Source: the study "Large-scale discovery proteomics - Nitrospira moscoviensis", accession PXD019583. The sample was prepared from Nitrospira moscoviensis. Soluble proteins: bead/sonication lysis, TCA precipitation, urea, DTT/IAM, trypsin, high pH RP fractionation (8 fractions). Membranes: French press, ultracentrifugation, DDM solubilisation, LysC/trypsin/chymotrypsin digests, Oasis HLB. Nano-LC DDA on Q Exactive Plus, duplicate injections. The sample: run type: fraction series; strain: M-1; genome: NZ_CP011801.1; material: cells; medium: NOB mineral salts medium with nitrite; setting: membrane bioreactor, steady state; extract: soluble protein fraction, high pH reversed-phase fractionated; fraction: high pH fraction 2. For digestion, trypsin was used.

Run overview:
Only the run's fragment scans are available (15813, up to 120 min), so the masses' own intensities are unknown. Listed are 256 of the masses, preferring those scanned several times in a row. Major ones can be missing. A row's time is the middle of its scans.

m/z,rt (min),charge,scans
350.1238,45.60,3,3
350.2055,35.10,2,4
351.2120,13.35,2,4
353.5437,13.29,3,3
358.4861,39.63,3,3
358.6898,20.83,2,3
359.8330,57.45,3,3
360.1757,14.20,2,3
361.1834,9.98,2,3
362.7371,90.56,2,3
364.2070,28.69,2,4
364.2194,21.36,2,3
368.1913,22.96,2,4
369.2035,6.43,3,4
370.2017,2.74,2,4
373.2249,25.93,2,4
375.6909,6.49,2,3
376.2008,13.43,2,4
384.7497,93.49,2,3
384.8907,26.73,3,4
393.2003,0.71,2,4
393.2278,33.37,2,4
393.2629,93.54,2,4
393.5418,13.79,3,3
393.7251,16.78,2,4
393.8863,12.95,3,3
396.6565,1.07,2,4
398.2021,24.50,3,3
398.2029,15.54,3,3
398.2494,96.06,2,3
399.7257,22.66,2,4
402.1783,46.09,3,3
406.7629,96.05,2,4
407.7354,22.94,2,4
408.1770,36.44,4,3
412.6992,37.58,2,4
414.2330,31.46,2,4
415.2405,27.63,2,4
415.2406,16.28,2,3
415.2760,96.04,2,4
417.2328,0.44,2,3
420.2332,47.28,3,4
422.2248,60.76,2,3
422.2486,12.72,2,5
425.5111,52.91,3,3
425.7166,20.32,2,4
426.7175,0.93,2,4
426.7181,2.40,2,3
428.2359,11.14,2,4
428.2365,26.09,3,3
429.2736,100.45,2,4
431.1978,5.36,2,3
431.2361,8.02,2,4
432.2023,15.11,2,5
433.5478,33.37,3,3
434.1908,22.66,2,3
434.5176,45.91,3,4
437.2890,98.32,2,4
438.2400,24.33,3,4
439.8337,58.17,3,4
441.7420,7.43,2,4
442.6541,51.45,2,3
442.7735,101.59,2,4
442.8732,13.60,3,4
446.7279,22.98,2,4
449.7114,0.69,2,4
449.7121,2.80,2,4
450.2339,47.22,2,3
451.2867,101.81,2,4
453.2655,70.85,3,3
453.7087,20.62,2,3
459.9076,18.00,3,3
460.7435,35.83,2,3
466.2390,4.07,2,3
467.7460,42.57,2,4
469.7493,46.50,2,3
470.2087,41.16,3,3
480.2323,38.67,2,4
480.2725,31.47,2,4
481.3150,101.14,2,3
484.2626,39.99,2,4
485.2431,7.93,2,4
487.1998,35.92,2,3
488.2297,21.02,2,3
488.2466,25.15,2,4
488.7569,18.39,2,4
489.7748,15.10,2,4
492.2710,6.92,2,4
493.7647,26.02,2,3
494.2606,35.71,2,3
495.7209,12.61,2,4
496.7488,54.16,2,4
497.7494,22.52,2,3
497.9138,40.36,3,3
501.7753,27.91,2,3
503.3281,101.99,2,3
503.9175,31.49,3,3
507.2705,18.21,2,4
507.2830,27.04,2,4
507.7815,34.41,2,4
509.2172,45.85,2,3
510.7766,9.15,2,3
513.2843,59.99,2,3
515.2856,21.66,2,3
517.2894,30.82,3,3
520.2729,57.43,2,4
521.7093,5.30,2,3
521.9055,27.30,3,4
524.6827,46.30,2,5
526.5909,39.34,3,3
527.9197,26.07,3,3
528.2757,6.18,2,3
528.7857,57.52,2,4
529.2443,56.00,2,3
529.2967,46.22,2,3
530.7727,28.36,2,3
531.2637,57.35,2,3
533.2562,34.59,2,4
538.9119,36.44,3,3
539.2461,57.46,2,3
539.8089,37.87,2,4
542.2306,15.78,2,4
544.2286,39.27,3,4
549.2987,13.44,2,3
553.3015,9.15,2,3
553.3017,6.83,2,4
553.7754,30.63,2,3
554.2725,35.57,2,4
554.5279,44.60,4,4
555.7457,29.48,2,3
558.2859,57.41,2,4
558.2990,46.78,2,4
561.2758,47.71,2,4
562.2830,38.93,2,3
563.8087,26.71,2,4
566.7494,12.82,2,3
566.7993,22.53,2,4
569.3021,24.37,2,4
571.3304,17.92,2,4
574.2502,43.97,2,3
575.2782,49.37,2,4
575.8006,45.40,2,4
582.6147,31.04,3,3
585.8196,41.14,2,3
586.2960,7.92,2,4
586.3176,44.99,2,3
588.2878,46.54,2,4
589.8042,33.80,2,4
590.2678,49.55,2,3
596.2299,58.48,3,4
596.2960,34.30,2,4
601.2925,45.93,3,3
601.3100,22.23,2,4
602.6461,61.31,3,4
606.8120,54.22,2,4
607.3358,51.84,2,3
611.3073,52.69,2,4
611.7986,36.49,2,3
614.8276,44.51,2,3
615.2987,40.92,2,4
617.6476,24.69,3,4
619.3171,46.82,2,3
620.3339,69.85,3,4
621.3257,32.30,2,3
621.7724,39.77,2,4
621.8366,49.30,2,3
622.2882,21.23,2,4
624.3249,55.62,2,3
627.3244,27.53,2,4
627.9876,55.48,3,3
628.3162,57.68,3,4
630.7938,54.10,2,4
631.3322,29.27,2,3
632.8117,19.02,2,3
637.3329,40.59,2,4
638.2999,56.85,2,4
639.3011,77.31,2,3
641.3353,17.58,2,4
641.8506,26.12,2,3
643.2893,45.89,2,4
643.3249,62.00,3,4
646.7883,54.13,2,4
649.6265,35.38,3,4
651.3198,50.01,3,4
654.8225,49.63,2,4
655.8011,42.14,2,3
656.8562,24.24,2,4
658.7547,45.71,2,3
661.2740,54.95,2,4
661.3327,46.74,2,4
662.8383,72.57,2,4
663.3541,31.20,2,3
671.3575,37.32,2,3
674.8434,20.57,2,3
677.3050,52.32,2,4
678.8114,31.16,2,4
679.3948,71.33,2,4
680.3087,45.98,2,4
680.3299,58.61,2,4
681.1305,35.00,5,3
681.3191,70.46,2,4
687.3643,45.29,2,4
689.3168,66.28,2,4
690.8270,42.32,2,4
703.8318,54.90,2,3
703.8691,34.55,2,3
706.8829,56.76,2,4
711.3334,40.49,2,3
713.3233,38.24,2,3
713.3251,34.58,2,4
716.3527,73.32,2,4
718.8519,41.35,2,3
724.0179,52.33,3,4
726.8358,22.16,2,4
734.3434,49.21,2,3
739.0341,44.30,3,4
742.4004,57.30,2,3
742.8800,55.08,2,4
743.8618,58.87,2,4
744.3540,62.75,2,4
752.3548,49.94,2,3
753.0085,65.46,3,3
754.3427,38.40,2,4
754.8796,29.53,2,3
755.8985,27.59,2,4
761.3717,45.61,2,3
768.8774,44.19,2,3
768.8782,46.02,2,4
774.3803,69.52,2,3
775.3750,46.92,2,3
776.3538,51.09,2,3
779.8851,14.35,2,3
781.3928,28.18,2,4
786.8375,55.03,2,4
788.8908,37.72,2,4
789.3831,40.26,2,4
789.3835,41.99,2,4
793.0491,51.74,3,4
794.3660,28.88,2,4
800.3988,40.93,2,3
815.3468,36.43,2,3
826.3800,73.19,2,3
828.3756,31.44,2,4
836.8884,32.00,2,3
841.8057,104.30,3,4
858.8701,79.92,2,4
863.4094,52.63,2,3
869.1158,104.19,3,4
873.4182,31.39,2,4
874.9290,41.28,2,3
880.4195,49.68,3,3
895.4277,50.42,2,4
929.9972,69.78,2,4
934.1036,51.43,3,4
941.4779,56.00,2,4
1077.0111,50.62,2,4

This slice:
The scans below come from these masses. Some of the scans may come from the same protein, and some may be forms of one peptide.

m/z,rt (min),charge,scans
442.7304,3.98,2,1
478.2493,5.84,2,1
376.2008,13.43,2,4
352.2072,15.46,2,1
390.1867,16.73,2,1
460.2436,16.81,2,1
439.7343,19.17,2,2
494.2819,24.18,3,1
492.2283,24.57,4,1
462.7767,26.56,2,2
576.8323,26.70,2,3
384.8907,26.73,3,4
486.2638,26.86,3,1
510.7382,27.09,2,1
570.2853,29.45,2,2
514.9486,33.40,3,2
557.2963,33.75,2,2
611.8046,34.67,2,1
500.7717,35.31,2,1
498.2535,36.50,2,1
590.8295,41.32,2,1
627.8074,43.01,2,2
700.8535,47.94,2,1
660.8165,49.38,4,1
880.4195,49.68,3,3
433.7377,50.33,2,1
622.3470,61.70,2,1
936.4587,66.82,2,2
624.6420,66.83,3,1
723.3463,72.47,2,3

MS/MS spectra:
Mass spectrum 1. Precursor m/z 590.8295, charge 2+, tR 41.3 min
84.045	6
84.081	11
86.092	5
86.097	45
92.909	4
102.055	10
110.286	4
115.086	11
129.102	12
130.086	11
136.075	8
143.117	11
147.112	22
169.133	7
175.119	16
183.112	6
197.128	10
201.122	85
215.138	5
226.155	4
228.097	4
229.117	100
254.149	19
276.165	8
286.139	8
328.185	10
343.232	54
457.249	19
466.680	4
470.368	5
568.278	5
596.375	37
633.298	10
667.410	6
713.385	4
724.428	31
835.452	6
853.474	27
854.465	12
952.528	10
Match: DLVEGAPK[Formyl]PVK
Match confidence: probable, 90%
Protein: Multifunctional fusion protein (rplJL, A0A0K2G9H7)
Peak annotations: imm. E-18 (84.045), imm. K-17 (84.081), imm. L/I (86.097), imm. E (102.055), y1-18 (129.102), y1-17 (130.086), y1 (147.112), internal PV-28 (169.133), internal PV (197.128), a2 (201.122), internal PK[Formyl]-28 (226.155), b2 (229.117), internal PK[Formyl] (254.149), internal VEG (286.139), b3 (328.185), y3 (343.232), y5 (596.375), y6 (667.410), y7 (724.428), y8 (853.474)

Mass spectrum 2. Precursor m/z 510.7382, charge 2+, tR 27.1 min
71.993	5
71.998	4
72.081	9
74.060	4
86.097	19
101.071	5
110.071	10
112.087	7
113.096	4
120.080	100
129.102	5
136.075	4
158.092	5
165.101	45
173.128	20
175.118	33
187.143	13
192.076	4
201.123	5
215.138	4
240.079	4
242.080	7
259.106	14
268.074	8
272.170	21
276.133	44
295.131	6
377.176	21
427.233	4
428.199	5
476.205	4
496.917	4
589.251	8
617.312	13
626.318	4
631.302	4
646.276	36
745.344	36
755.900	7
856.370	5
Match: FQVGPDSDR
Match confidence: secure, 99%
Protein: Uncharacterized protein (NITMOv2_1264, A0A0K2GAR3)
Peak annotations: imm. V (72.081), imm. Q (101.071), imm. R-17 (112.087), imm. F (120.080), y1-17 (158.092), y1 (175.118), b2-17 (259.106), b2 (276.133), y5^2 (295.131), y3 (377.176), y8-18^2 (428.199), y5 (589.251), y6 (646.276), y7 (745.344), y8-17 (856.370)

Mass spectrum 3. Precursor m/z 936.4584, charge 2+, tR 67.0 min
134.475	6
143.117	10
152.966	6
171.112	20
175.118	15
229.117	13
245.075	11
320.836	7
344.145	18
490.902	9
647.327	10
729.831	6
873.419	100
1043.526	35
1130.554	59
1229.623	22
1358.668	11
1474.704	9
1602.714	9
Match: AVVEDEVSGLPEAAQMAR
Match confidence: secure, 99%
Protein: Peptidase U62 (pmbA, A0A0K2GA68)
Peak annotations: a2 (143.117), b2 (171.112), y1 (175.118), internal VE (229.117), internal ED (245.075), internal VED (344.145), y6 (647.327), y8 (873.419), y10 (1043.526), y11 (1130.554), y12 (1229.623), y13 (1358.668)

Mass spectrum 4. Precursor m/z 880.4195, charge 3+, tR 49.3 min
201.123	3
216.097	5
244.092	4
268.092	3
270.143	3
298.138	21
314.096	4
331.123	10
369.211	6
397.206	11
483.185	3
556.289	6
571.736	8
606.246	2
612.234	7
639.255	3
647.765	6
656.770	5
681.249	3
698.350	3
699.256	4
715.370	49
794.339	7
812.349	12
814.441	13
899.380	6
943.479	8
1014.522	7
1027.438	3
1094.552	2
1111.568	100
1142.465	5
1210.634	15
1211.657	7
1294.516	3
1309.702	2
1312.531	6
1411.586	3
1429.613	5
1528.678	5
Match: GSHSNESLSQDSTVVPAEVPAATAER
Match confidence: secure, 99%
Protein: Putative Tn7-like transposition protein C (NITMOv2_0118, A0A0K2G6J0)
Peak annotations: internal SL (201.123), internal SQ (216.097), internal NE (244.092), internal PAE (298.138), internal SNE (331.123), internal VPAE (397.206), y11^2 (556.289), b11^2 (571.736), b12-18^2 (606.246), b6 (612.234), b13-18^2 (656.770), b7-18 (681.249), y7-17 (698.350), y7 (715.370), b8-18 (794.339), b8 (812.349), y8 (814.441), b9 (899.380), y9 (943.479), y10 (1014.522), b10 (1027.438), y11-17 (1094.552), y11 (1111.568), b11 (1142.465), y12 (1210.634), y13 (1309.702), b13-18 (1312.531), b14 (1429.613), b15 (1528.678)

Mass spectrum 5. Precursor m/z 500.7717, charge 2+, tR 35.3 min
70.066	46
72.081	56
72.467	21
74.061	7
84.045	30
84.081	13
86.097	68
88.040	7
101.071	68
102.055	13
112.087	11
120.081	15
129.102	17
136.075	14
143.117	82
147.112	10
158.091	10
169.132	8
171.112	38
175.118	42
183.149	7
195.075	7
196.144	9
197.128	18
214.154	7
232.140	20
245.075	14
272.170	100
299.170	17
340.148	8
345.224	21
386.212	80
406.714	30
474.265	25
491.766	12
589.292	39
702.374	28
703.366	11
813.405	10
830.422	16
Match: AVQIDEIGR
Match confidence: secure, 99%
Protein: Uncharacterized protein (NITMOv2_1167, A0A0K2G9H0)
Peak annotations: imm. V (72.081), imm. E-18 (84.045), imm. L/I (86.097), imm. D (88.040), imm. Q (101.071), imm. E (102.055), imm. R-17 (112.087), a2 (143.117), y1-17 (158.091), b2 (171.112), y1 (175.118), y2 (232.140), internal DE (245.075), b3 (299.170), y3 (345.224), y7-18^2 (406.714), y4 (474.265), prec-18^2 (491.766), y5 (589.292), y6 (702.374), y7-17 (813.405)

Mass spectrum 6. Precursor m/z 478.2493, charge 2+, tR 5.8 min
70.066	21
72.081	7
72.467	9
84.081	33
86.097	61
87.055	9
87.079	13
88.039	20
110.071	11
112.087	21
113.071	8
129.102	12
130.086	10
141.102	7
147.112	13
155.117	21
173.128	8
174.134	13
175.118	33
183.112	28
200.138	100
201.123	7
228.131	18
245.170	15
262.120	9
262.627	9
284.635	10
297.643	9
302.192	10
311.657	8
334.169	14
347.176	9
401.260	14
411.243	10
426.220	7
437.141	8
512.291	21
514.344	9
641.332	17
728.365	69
Match: NLSETHVR
Match confidence: secure, 99%
Protein: ParB-like N-terminal domain-containing protein (NITMOv2_0036, A0A0K2G6C6)
Peak annotations: imm. V (72.081), imm. L/I (86.097), a1 (87.055), imm. H (110.071), imm. R-17 (112.087), internal LS-28 (173.128), y1 (175.118), internal LS-18 (183.112), a2 (200.138), internal LS (201.123), b2 (228.131), y3 (411.243), y4 (512.291), y5 (641.332), y6 (728.365)

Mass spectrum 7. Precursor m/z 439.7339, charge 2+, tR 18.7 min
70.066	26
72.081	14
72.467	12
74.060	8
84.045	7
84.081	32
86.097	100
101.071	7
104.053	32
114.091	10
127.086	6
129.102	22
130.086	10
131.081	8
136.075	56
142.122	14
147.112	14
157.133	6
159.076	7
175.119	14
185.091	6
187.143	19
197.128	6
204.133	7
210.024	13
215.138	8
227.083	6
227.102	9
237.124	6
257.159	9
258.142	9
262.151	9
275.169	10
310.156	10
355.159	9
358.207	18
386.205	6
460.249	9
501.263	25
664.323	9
Match: LTYPEQK
Match confidence: probable, 95%
Protein: Methylenetetrahydrofolate--tRNA-(uracil-5-)-methyltransferase TrmFO (trmFO, A0A0K2G6Q1)
Peak annotations: imm. P (70.066), imm. T (74.060), imm. E-18 (84.045), imm. K-17 (84.081), imm. L/I (86.097), imm. Q (101.071), y1-18 (129.102), y1-17 (130.086), imm. Y (136.075), y1 (147.112), a2 (187.143), b2-18 (197.128), b2 (215.138), internal PE (227.102), y2-18 (257.159), y2-17 (258.142), y2 (275.169), internal PEQ (355.159), y3-18 (386.205), y4 (501.263), y5 (664.323)

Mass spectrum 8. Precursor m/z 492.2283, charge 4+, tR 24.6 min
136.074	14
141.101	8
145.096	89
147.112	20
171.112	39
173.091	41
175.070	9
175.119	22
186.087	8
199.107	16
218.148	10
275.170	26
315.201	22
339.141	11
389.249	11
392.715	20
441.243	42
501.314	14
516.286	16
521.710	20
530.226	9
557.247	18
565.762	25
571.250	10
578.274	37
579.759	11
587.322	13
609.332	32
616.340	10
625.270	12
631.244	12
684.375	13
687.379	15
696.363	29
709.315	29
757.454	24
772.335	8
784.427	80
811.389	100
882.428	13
Match: GGSHYEKDGQVVMSSEGAK
Match confidence: secure, 99%
Protein: Lipoprotein (NITMOv2_1899, A0A0K2GBS1)
Peak annotations: imm. Y (136.074), y1 (147.112), y2 (218.148), y3 (275.170), b4 (339.141), b10-17^2 (521.710), b10^2 (530.226), b11-17^2 (571.250), y6 (578.274), b11^2 (579.759), b6 (631.244), y7 (709.315)
Another precursor seems to contribute: TPPADVINR (2+, m/z 491.77): y1 (175.119), b2 (199.107), y4 (501.314), y5 (616.340), y6 (687.379), y7 (784.427)

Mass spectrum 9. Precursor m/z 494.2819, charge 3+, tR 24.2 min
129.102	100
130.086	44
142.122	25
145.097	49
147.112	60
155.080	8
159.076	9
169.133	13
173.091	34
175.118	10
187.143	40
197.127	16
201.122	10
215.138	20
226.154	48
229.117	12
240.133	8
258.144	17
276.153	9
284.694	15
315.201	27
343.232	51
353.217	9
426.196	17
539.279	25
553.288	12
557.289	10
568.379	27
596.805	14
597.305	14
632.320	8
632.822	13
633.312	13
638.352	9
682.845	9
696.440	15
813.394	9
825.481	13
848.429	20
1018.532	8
Match: EAKDLVEGAPKPVK
Match confidence: probable, 90%
Protein: Multifunctional fusion protein (rplJL, A0A0K2G9H7)
Peak annotations: y1-18 (129.102), y1-17 (130.086), y1 (147.112), a2 (173.091), y5^2 (284.694), y3 (343.232), b4-18 (426.196), b5-18 (539.279), b5 (557.289), y5 (568.379), b6-18 (638.352), y7 (696.440), y8 (825.481)

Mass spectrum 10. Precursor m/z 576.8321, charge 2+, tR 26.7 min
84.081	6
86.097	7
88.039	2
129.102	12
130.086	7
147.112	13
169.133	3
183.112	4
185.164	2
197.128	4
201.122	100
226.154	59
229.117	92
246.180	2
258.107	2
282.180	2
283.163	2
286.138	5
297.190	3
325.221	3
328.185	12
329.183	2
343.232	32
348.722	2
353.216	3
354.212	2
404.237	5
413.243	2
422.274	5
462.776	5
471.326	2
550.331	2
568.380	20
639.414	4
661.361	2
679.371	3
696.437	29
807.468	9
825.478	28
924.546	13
Compared with scan 1, the neutral mass is about 27.99 Da lighter. Recurring here: that scan's b2, b3, y1 and y3. Shifted by that mass: that scan's y5 to 568.380, y6 to 639.414, y7 to 696.437, y8 to 825.478.
Match: DLVEGAPKPVK
Match confidence: secure, 99%
Protein: Multifunctional fusion protein (rplJL, A0A0K2G9H7)
Peak annotations: imm. K-17 (84.081), imm. L/I (86.097), a1 (88.039), y1-18 (129.102), y1-17 (130.086), y1 (147.112), internal PV-28 (169.133), internal PV (197.128), a2 (201.122), internal PK (226.154), b2 (229.117), y2 (246.180), internal EGA (258.107), internal VEG (286.138), internal APK (297.190), y3-18 (325.221), b3 (328.185), y3 (343.232), y7^2 (348.722), internal GAPK (354.212), y8-18^2 (404.237), y8^2 (413.243), internal PKPV (422.274), y9^2 (462.776), y4 (471.326), y5 (568.380), y6 (639.414), y7 (696.437), y8-18 (807.468), y8 (825.478), y9 (924.546)

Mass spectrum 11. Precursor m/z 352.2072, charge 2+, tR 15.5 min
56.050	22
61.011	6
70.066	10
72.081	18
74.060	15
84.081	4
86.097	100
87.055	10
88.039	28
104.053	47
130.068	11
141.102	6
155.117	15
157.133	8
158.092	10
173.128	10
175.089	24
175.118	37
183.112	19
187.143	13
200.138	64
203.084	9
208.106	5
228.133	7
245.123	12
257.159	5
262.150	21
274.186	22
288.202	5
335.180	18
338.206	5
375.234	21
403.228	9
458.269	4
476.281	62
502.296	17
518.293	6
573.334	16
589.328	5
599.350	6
Match: no reliable match

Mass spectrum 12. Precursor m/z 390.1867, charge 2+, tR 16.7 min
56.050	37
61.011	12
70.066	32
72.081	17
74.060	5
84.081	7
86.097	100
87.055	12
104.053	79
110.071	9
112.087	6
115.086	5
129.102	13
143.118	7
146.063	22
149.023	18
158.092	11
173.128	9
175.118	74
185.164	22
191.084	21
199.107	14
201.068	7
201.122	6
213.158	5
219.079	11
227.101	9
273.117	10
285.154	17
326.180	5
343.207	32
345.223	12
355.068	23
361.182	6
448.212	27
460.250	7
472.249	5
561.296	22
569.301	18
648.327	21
Match: MSLSADR
Match confidence: secure, 99%
Protein: Putative membrane protein (NITMOv2_3347, A0A0K2GFV9)
Peak annotations: imm. L/I (86.097), imm. M (104.053), imm. R-17 (112.087), y1-17 (158.092), internal SL-28 (173.128), y1 (175.118), a2 (191.084), b2-18 (201.068), internal SL (201.122), b2 (219.079), y2-17 (273.117), y3 (361.182), y4 (448.212), y5 (561.296), y6 (648.327)

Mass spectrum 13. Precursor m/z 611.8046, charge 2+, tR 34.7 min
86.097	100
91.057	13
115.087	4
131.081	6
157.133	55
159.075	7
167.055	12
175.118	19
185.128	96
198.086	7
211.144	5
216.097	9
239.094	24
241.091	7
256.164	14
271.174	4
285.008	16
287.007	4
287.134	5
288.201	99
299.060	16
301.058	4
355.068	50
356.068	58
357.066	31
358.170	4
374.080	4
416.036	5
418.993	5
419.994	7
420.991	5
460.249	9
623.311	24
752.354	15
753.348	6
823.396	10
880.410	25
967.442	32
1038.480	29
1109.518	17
Match: IAASGAEYGDIR
Match confidence: secure, 99%
Protein: TldD/PmbA family protein (NITMOv2_4831, A0A0K2GK14)
Peak annotations: imm. L/I (86.097), internal AS-28 (131.081), a2 (157.133), internal AS (159.075), y1 (175.118), b2 (185.128), internal ASG-18 (198.086), internal ASG (216.097), b3 (256.164), y2-17 (271.174), internal AASG (287.134), y2 (288.201), y4 (460.249), y5 (623.311), y6 (752.354), y7 (823.396), y8 (880.410), y9 (967.442), y10 (1038.480), y11 (1109.518)

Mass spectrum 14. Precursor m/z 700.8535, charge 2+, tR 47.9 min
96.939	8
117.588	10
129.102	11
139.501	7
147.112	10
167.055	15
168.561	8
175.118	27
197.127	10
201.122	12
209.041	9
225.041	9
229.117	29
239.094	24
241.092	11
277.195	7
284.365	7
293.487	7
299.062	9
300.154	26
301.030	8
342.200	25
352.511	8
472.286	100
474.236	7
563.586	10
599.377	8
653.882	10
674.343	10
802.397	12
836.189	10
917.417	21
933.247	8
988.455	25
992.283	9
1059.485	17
Match: LDLAADQSDPSLR
Match confidence: secure, 99%
Protein: Haemolysin-type calcium binding-related domain-containing protein (NITMOv2_1155, A0A0K2G9D8)
Peak annotations: y1 (175.118), a2 (201.122), b2 (229.117), internal DLA (300.154), b3 (342.200), y4 (472.286), y6 (674.343), y7 (802.397), y8 (917.417), y9 (988.455), y10 (1059.485)

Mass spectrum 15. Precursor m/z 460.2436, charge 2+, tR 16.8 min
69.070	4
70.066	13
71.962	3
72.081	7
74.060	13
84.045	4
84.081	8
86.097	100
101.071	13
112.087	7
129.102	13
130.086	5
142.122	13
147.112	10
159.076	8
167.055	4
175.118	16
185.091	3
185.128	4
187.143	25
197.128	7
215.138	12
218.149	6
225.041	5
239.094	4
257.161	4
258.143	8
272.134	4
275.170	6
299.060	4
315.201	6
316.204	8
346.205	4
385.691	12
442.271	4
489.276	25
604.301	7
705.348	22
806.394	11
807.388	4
Match: ITTDSINR
Match confidence: secure, 99%
Protein: Putative membrane protein (NITMOv2_3347, A0A0K2GFV9)
Peak annotations: imm. T (74.060), imm. L/I (86.097), imm. R-17 (112.087), y1 (175.118), a2 (187.143), b2-18 (197.128), b2 (215.138), y2-17 (272.134), y4 (489.276), y5 (604.301), y6 (705.348), y7 (806.394)

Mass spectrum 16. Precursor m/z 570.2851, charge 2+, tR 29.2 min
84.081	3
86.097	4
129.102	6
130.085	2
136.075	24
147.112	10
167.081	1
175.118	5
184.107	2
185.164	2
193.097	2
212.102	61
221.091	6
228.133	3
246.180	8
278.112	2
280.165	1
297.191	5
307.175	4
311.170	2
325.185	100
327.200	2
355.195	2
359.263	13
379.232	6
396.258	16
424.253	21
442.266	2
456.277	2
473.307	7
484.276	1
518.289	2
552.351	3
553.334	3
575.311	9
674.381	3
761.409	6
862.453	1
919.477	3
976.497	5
Match: YGGTSVGTIER
Match confidence: secure, 99%
Protein: Aspartokinase (lysC, A0A0K2GIY5)
Peak annotations: imm. L/I (86.097), imm. Y (136.075), y1 (175.118), a2 (193.097), b2 (221.091), b3 (278.112), y4 (518.289), y5 (575.311), y6 (674.381), y7 (761.409), y8 (862.453), y9 (919.477), y10 (976.497)

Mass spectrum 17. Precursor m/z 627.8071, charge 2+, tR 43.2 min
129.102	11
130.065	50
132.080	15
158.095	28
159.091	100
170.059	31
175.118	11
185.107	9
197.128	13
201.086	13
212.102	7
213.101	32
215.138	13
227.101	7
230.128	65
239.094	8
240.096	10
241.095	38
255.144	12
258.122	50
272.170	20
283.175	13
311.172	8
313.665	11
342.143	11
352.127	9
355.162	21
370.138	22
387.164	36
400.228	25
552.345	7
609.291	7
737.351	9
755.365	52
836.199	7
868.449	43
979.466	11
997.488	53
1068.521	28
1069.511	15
Match: WAEIEPEQPR
Match confidence: secure, 99%
Protein: Uncharacterized protein (NITMOv2_1264, A0A0K2GAR3)
Peak annotations: imm. W (159.091), y1 (175.118), internal AE (201.086), internal EP (227.101), a2 (230.128), y2-17 (255.144), b2 (258.122), y2 (272.170), y5^2 (313.665), internal PEQ (355.162), b3 (387.164), y3 (400.228), y5-17 (609.291), y6-18 (737.351), y6 (755.365), y7 (868.449), y8 (997.488), y9 (1068.521)

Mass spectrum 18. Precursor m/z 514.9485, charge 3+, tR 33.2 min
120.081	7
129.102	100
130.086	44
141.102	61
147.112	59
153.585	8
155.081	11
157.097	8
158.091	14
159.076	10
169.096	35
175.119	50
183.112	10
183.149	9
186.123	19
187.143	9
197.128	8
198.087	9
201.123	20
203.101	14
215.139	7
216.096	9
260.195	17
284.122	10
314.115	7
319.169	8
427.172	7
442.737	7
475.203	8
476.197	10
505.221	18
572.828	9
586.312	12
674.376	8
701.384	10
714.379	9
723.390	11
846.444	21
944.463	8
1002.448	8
Match: PATEGKLSQEELIK
Match confidence: secure, 99%
Protein: Multifunctional fusion protein (rplJL, A0A0K2G9H7)
Peak annotations: y1-18 (129.102), y1-17 (130.086), a2 (141.102), y1 (147.112), b2 (169.096), y3^2 (187.143), y2 (260.195), y10^2 (572.828), y13-18^2 (714.379), y13^2 (723.390), y7 (846.444)

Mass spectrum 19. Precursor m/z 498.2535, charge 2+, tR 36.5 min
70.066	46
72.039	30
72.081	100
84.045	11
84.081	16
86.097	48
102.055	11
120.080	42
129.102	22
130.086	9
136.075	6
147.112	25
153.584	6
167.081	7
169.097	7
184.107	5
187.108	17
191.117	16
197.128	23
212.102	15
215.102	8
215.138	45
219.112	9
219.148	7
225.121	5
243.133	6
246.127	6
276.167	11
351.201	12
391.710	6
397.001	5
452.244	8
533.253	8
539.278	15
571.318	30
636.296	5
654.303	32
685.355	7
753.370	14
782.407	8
Match: ELVDSTGFK
Match confidence: secure, 99%
Protein: Haemolysin-type calcium binding-related domain-containing protein (NITMOv2_1155, A0A0K2G9D8)
Peak annotations: imm. V (72.081), imm. E-18 (84.045), imm. K-17 (84.081), imm. L/I (86.097), a1 (102.055), imm. F (120.080), y1-18 (129.102), y1-17 (130.086), y1 (147.112), internal VD-28 (187.108), internal VD (215.102), a2 (215.138), b2-18 (225.121), b2 (243.133), y2-18 (276.167), y3 (351.201), y4 (452.244), y5 (539.278), y6-18 (636.296), y6 (654.303), y7 (753.370)

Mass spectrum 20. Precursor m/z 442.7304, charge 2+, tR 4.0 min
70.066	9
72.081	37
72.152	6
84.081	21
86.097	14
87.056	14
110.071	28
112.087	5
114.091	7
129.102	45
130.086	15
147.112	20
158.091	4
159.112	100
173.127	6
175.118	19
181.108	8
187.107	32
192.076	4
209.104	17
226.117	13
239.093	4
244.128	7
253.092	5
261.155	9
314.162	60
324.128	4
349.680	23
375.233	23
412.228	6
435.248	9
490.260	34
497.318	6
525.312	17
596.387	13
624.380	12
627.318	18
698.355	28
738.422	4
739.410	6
Match: SVAHDSLR
Match confidence: secure, 99%
Protein: Putative Tn7-like transposition protein C (NITMOv2_0118, A0A0K2G6J0)
Peak annotations: imm. V (72.081), imm. L/I (86.097), imm. H (110.071), imm. R-17 (112.087), y1-17 (158.091), a2 (159.112), y1 (175.118), internal AH-28 (181.108), b2 (187.107), internal AH (209.104), internal HD (253.092), y5^2 (314.162), internal AHD (324.128), y6^2 (349.680), y3 (375.233), y4 (490.260), y5 (627.318), y6 (698.355)
Another precursor seems to contribute: RPSAIVNK (2+, m/z 442.77): y1 (147.112), y2 (261.155), b4 (412.228), b5 (525.312), b6 (624.380), b7 (738.422)

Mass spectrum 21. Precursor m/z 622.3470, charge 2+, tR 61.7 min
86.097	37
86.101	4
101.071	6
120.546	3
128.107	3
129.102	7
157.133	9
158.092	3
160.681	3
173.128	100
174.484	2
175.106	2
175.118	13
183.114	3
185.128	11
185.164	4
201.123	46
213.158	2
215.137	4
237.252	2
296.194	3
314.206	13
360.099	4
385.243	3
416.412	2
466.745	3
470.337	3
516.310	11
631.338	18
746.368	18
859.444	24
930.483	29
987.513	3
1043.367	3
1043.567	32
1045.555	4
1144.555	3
Match: TVLALDDEIVR
Match confidence: secure, 99%
Protein: ParB-like N-terminal domain-containing protein (NITMOv2_0036, A0A0K2G6C6)
Peak annotations: imm. L/I (86.097), internal LA-28 (157.133), y1-17 (158.092), a2 (173.128), y1 (175.118), b2-18 (183.114), internal LA (185.128), internal VL-28 (185.164), b2 (201.123), internal VL (213.158), b3-18 (296.194), b3 (314.206), internal DDE (360.099), b4 (385.243), y4 (516.310), y5 (631.338), y6 (746.368), y7 (859.444), y8 (930.483), y9 (1043.567)

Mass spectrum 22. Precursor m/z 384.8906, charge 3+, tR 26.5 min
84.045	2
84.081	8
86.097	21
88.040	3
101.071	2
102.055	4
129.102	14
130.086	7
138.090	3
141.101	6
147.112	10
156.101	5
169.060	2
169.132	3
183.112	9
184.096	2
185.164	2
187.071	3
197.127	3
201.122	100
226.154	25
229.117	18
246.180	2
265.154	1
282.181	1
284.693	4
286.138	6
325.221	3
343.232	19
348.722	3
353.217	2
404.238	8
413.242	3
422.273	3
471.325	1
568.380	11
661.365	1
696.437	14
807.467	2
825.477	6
Same neutral mass as scan 10, at another charge and at about the same time. The peaks in common include scan 10's y2, y3, y4, y5, y7, y7^2, y8 and y8^2.
Match: DLVEGAPKPVK
Match confidence: secure, 99%
Protein: Multifunctional fusion protein (rplJL, A0A0K2G9H7)
Peak annotations: imm. E-18 (84.045), imm. K-17 (84.081), imm. L/I (86.097), a1 (88.040), imm. E (102.055), y1-18 (129.102), y1-17 (130.086), y1 (147.112), internal EG-18 (169.060), internal PV-28 (169.132), internal EG (187.071), internal PV (197.127), a2 (201.122), internal PK (226.154), b2 (229.117), y2 (246.180), y5^2 (284.693), internal VEG (286.138), y3-18 (325.221), y3 (343.232), y7^2 (348.722), y8-18^2 (404.238), y8^2 (413.242), internal PKPV (422.273), y4 (471.325), y5 (568.380), y7 (696.437), y8-18 (807.467), y8 (825.477)

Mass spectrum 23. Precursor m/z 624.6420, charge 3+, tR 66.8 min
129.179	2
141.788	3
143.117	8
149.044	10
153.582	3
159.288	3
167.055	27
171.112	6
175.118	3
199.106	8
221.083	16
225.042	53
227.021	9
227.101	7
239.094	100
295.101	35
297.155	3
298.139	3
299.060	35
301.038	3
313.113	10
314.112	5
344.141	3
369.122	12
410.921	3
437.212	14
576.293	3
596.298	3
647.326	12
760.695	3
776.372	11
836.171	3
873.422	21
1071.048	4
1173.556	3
The same neutral mass as scan 3, at another charge and at about the same time. The peaks in common include scan 3's b2, y1, y6 and y8.
Match: AVVEDEVSGLPEAAQMAR
Match confidence: probable, 90%
Protein: Peptidase U62 (pmbA, A0A0K2GA68)
Peak annotations: a2 (143.117), b2 (171.112), y1 (175.118), y8^2 (437.212), y5 (576.293), y6 (647.326), y7 (776.372), y8 (873.422)

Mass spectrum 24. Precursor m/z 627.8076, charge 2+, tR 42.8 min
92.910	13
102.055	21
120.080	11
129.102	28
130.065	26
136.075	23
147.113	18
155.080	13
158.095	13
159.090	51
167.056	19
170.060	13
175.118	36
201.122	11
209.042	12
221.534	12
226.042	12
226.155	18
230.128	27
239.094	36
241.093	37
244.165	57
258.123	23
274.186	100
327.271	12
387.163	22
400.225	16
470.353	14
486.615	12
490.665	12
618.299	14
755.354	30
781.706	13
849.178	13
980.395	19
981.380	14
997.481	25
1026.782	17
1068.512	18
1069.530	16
The same precursor as scan 17 and at about the same time. Recurring here: that scan's b2, b3, y1, y3, y6, y8 and y9.
Match: WAEIEPEQPR
Match confidence: secure, 99%
Protein: Uncharacterized protein (NITMOv2_1264, A0A0K2GAR3)
Peak annotations: imm. E (102.055), y1-17 (158.095), imm. W (159.090), y1 (175.118), a2 (230.128), b2 (258.123), b3 (387.163), y3 (400.225), y6 (755.354), y8 (997.481), y9 (1068.512)

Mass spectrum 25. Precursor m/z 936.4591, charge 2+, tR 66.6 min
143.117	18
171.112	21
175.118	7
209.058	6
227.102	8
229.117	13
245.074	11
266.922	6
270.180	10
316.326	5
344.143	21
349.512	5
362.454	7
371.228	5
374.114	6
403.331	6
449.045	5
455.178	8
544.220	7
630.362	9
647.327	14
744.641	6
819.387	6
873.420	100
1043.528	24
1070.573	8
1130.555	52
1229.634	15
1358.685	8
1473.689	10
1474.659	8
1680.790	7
Same neutral mass as scan 23, in a different charge state and at about the same time. Shared peaks include scan 23's b2, y1, y6 and y8.
Match: AVVEDEVSGLPEAAQMAR
Match confidence: secure, 99%
Protein: Peptidase U62 (pmbA, A0A0K2GA68)
Peak annotations: a2 (143.117), b2 (171.112), y1 (175.118), internal PE (227.102), internal VE (229.117), internal ED (245.074), b3 (270.180), internal VED (344.143), y6 (647.327), y8 (873.420), y10 (1043.528), y11 (1130.555), y12 (1229.634), y14 (1473.689)

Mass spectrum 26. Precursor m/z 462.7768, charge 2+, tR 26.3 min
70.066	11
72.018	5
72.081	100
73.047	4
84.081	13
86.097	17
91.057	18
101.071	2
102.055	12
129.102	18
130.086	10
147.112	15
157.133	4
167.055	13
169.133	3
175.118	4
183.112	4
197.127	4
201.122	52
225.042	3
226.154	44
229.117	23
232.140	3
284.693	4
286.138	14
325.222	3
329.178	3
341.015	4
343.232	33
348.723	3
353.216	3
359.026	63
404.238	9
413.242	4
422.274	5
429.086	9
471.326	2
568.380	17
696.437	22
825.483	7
Relative to scan 10, this peptide measures about 228.11 Da lighter. Shared peaks include scan 10's y1, y3, y4, y5, y7, y7^2, y8 and y8^2.
Match: VEGAPKPVK
Match confidence: secure, 99%
Protein: Multifunctional fusion protein (rplJL, A0A0K2G9H7)
Peak annotations: imm. P (70.066), imm. V (72.081), imm. K-17 (84.081), imm. E (102.055), y1-18 (129.102), y1-17 (130.086), y1 (147.112), internal PV-28 (169.133), internal PV (197.127), a2 (201.122), internal PK (226.154), b2 (229.117), y5^2 (284.693), b3 (286.138), y3-18 (325.222), y3 (343.232), y7^2 (348.723), y8-18^2 (404.238), y8^2 (413.242), internal PKPV (422.274), y4 (471.326), y5 (568.380), y7 (696.437), y8 (825.483)

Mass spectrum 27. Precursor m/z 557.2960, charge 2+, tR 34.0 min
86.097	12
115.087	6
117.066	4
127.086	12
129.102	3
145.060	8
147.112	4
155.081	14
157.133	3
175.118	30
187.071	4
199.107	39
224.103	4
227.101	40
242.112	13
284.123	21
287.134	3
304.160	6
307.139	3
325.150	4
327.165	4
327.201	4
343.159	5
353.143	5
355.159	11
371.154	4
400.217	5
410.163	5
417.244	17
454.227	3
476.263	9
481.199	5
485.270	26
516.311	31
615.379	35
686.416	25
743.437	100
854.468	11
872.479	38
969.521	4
Match: SGPEGAVVLER
Match confidence: secure, 99%
Protein: Uncharacterized protein (NITMOv2_1264, A0A0K2GAR3)
Peak annotations: imm. L/I (86.097), a2 (117.066), internal GP-28 (127.086), b2 (145.060), internal GP (155.081), y1 (175.118), internal EG (187.071), internal PE-28 (199.107), b3-18 (224.103), internal PE (227.101), b3 (242.112), internal GPE (284.123), y2-17 (287.134), y2 (304.160), internal GAVV (327.201), a4 (343.159), b4-18 (353.143), internal PEGA (355.159), b4 (371.154), y3-17 (400.217), b5-18 (410.163), y3 (417.244), internal PEGAV (454.227), y9-18^2 (476.263), b6-18 (481.199), y9^2 (485.270), y4 (516.311), y5 (615.379), y6 (686.416), y7 (743.437), y8-18 (854.468), y8 (872.479)

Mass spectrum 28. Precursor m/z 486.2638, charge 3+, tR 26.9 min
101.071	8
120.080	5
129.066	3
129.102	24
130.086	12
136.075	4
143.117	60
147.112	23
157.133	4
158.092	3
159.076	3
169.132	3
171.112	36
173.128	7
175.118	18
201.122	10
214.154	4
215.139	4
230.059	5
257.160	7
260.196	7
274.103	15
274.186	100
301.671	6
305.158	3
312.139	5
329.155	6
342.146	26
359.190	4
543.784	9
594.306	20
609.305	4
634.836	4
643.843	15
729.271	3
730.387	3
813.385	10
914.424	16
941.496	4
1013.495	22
Match: AVVTGQAIDRGDVR
Match confidence: secure, 99%
Protein: PorV/PorQ family protein (NITMOv2_2288, A0A0K2GCV8)
Peak annotations: imm. Q (101.071), a2 (143.117), y1-17 (158.092), internal TG (159.076), b2 (171.112), internal VT-28 (173.128), y1 (175.118), internal VT (201.122), y2-17 (257.160), y2 (274.186), y5^2 (301.671), internal DRG (329.155), y10^2 (543.784), y11^2 (594.306), y12-18^2 (634.836), y12^2 (643.843)

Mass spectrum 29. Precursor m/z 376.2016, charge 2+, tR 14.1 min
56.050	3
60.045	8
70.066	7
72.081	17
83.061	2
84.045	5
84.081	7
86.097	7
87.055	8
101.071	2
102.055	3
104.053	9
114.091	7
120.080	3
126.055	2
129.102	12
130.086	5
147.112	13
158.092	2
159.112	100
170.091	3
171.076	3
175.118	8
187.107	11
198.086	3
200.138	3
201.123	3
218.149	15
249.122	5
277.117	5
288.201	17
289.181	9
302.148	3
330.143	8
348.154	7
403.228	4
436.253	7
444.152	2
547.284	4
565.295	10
Match: SVEFAAK
Match confidence: secure, 99%
Protein: Aspartokinase (lysC, A0A0K2GIY5)
Peak annotations: a1 (60.045), imm. V (72.081), imm. E-18 (84.045), imm. K-17 (84.081), imm. E (102.055), imm. F (120.080), y1-18 (129.102), y1-17 (130.086), y1 (147.112), a2 (159.112), b2 (187.107), y2-18 (200.138), y2-17 (201.123), y2 (218.149), internal EF-28 (249.122), internal EF (277.117), internal EFA-18 (330.143), internal EFA (348.154), y4 (436.253), y5-18 (547.284), y5 (565.295)

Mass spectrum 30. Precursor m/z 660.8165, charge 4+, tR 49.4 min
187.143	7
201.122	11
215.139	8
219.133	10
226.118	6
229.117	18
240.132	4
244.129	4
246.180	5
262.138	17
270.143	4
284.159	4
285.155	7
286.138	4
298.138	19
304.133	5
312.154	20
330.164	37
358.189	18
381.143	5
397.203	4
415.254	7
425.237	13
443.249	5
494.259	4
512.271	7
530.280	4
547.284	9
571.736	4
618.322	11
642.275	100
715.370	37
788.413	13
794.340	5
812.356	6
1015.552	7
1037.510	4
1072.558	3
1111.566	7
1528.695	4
Match: GSHSNESLSQDSTVVPAEVPAATAER at M+1
Match confidence: uncertain, 60%
Protein: Putative Tn7-like transposition protein C (NITMOv2_0118, A0A0K2G6J0), if the peptide is right
Peak annotations: internal AAT-18 (226.118), internal PAA (240.132), internal AAT (244.129), internal PAE (298.138), internal ESL-18 (312.154), internal ESL (330.164), y7^2 (358.189), internal PAEVP (494.259), y5 (547.284), b11^2 (571.736), y6 (618.322), y7 (715.370), b8-18 (794.340), b8 (812.356), y11 (1111.566), b15 (1528.695)

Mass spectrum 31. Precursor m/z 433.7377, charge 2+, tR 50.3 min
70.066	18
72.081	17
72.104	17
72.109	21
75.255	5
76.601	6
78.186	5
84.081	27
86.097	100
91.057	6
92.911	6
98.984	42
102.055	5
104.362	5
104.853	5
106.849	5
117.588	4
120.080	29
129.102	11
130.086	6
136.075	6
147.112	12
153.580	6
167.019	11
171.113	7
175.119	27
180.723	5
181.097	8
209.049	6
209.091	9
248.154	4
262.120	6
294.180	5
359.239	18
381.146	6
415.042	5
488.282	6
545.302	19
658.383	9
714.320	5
Match: [Gln->pyro-Glu]-QPLGEALR
Match confidence: secure, 99%
Protein: Rubrerythrin diiron-binding domain-containing protein (NITMOv2_0701, A0A0K2G951)
Peak annotations: imm. P (70.066), imm. L/I (86.097), imm. E (102.055), internal LG (171.113), y1 (175.119), a2 (181.097), b2 (209.091), a3 (294.180), y3 (359.239), y4 (488.282), y5 (545.302), y6 (658.383)

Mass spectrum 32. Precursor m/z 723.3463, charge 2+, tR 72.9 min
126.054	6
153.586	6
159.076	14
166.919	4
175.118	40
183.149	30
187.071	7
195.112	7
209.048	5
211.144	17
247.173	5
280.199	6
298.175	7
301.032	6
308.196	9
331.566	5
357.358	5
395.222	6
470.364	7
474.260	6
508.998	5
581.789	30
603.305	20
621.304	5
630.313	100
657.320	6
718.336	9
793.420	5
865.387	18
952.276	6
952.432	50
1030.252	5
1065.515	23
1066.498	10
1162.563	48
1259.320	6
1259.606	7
Match: DAPPLSFDEALDR
Match confidence: secure, 99%
Protein: ParB-like N-terminal domain-containing protein (NITMOv2_0036, A0A0K2G6C6)
Peak annotations: a2 (159.076), y1 (175.118), internal PL-28 (183.149), b2 (187.071), internal PP (195.112), internal PL (211.144), internal PLS (298.175), internal PPL (308.196), y4 (474.260), y10^2 (581.789), y5 (603.305), y11-18^2 (621.304), y11^2 (630.313), y12-17^2 (657.320), y6 (718.336), y7 (865.387), y8 (952.432), y9 (1065.515), y10 (1162.563), y11 (1259.606)

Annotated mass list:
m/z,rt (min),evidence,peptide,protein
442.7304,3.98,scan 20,SVAHDSLR,Putative Tn7-like transposition protein C (A0A0K2G6J0)
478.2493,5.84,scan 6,NLSETHVR,ParB-like N-terminal domain-containing protein (A0A0K2G6C6)
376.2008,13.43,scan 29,SVEFAAK,lysC
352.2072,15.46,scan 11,unknown,-
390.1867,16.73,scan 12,MSLSADR,Putative membrane protein (A0A0K2GFV9)
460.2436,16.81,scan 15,ITTDSINR,Putative membrane protein (A0A0K2GFV9)
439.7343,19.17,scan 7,LTYPEQK,trmFO
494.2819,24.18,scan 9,EAKDLVEGAPKPVK,rplJL
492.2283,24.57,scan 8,GGSHYEKDGQVVMSSEGAK,Lipoprotein (A0A0K2GBS1)
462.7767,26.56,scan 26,VEGAPKPVK,rplJL
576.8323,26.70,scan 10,DLVEGAPKPVK,rplJL
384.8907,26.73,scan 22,DLVEGAPKPVK,rplJL
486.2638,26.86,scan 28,AVVTGQAIDRGDVR,PorV/PorQ family protein (A0A0K2GCV8)
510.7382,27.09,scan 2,FQVGPDSDR,Uncharacterized protein (A0A0K2GAR3)
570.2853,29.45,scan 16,YGGTSVGTIER,lysC
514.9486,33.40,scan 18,PATEGKLSQEELIK,rplJL
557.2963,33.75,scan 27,SGPEGAVVLER,Uncharacterized protein (A0A0K2GAR3)
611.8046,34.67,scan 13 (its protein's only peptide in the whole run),IAASGAEYGDIR,TldD/PmbA family protein (A0A0K2GK14) (rests on one peptide)
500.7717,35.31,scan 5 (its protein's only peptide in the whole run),AVQIDEIGR,Uncharacterized protein (A0A0K2G9H0) (rests on one peptide)
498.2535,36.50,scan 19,ELVDSTGFK,Haemolysin-type calcium binding-related domain-containing protein (A0A0K2G9D8)
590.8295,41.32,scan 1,DLVEGAPK[Formyl]PVK,rplJL
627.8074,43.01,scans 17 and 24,WAEIEPEQPR,Uncharacterized protein (A0A0K2GAR3)
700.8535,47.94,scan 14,LDLAADQSDPSLR,Haemolysin-type calcium binding-related domain-containing protein (A0A0K2G9D8)
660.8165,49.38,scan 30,GSHSNESLSQDSTVVPAEVPAATAER at M+1 (uncertain),"Putative Tn7-like transposition protein C (A0A0K2G6J0), if the peptide is right"
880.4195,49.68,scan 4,GSHSNESLSQDSTVVPAEVPAATAER,Putative Tn7-like transposition protein C (A0A0K2G6J0)
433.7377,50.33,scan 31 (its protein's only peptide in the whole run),[Gln->pyro-Glu]-QPLGEALR,Rubrerythrin diiron-binding domain-containing protein (A0A0K2G951) (rests on one peptide)
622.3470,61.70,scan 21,TVLALDDEIVR,ParB-like N-terminal domain-containing protein (A0A0K2G6C6)
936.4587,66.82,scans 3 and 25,AVVEDEVSGLPEAAQMAR,pmbA
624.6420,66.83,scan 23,AVVEDEVSGLPEAAQMAR,pmbA
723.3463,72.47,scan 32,DAPPLSFDEALDR,ParB-like N-terminal domain-containing protein (A0A0K2G6C6)

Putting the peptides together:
- Scans 1, 9, 10, 18, 22 and 26: 4 peptides of Multifunctional fusion protein (rplJL, A0A0K2G9H7). These scans cover residues 180-193 and 274-287 of its 312 residues.
- Scans 2, 17, 24 and 27: 3 peptides of Uncharacterized protein (NITMOv2_1264, A0A0K2GAR3). These scans cover residues 46-56, 142-150 and 202-211 of its 273 residues.
- Scans 4 and 20: 2 peptides of Putative Tn7-like transposition protein C (NITMOv2_0118, A0A0K2G6J0). These scans cover residues 383-390 and 461-486 of its 530 residues. Scan 30 may belong here too.
- Scans 6, 21 and 32: 3 peptides of ParB-like N-terminal domain-containing protein (NITMOv2_0036, A0A0K2G6C6). These scans cover residues 85-92, 247-257 and 289-301 of its 330 residues.
- Scans 12 and 15: 2 peptides of Putative membrane protein (NITMOv2_3347, A0A0K2GFV9). These scans cover residues 482-496 of its 656 residues.
- Scans 14 and 19: 2 peptides of Haemolysin-type calcium binding-related domain-containing protein (NITMOv2_1155, A0A0K2G9D8). These scans cover residues 64-72 and 1608-1620 of its 3578 residues.
- Scans 16 and 29: 2 peptides of Aspartokinase (lysC, A0A0K2GIY5). These scans cover residues 8-18 and 215-221 of its 406 residues.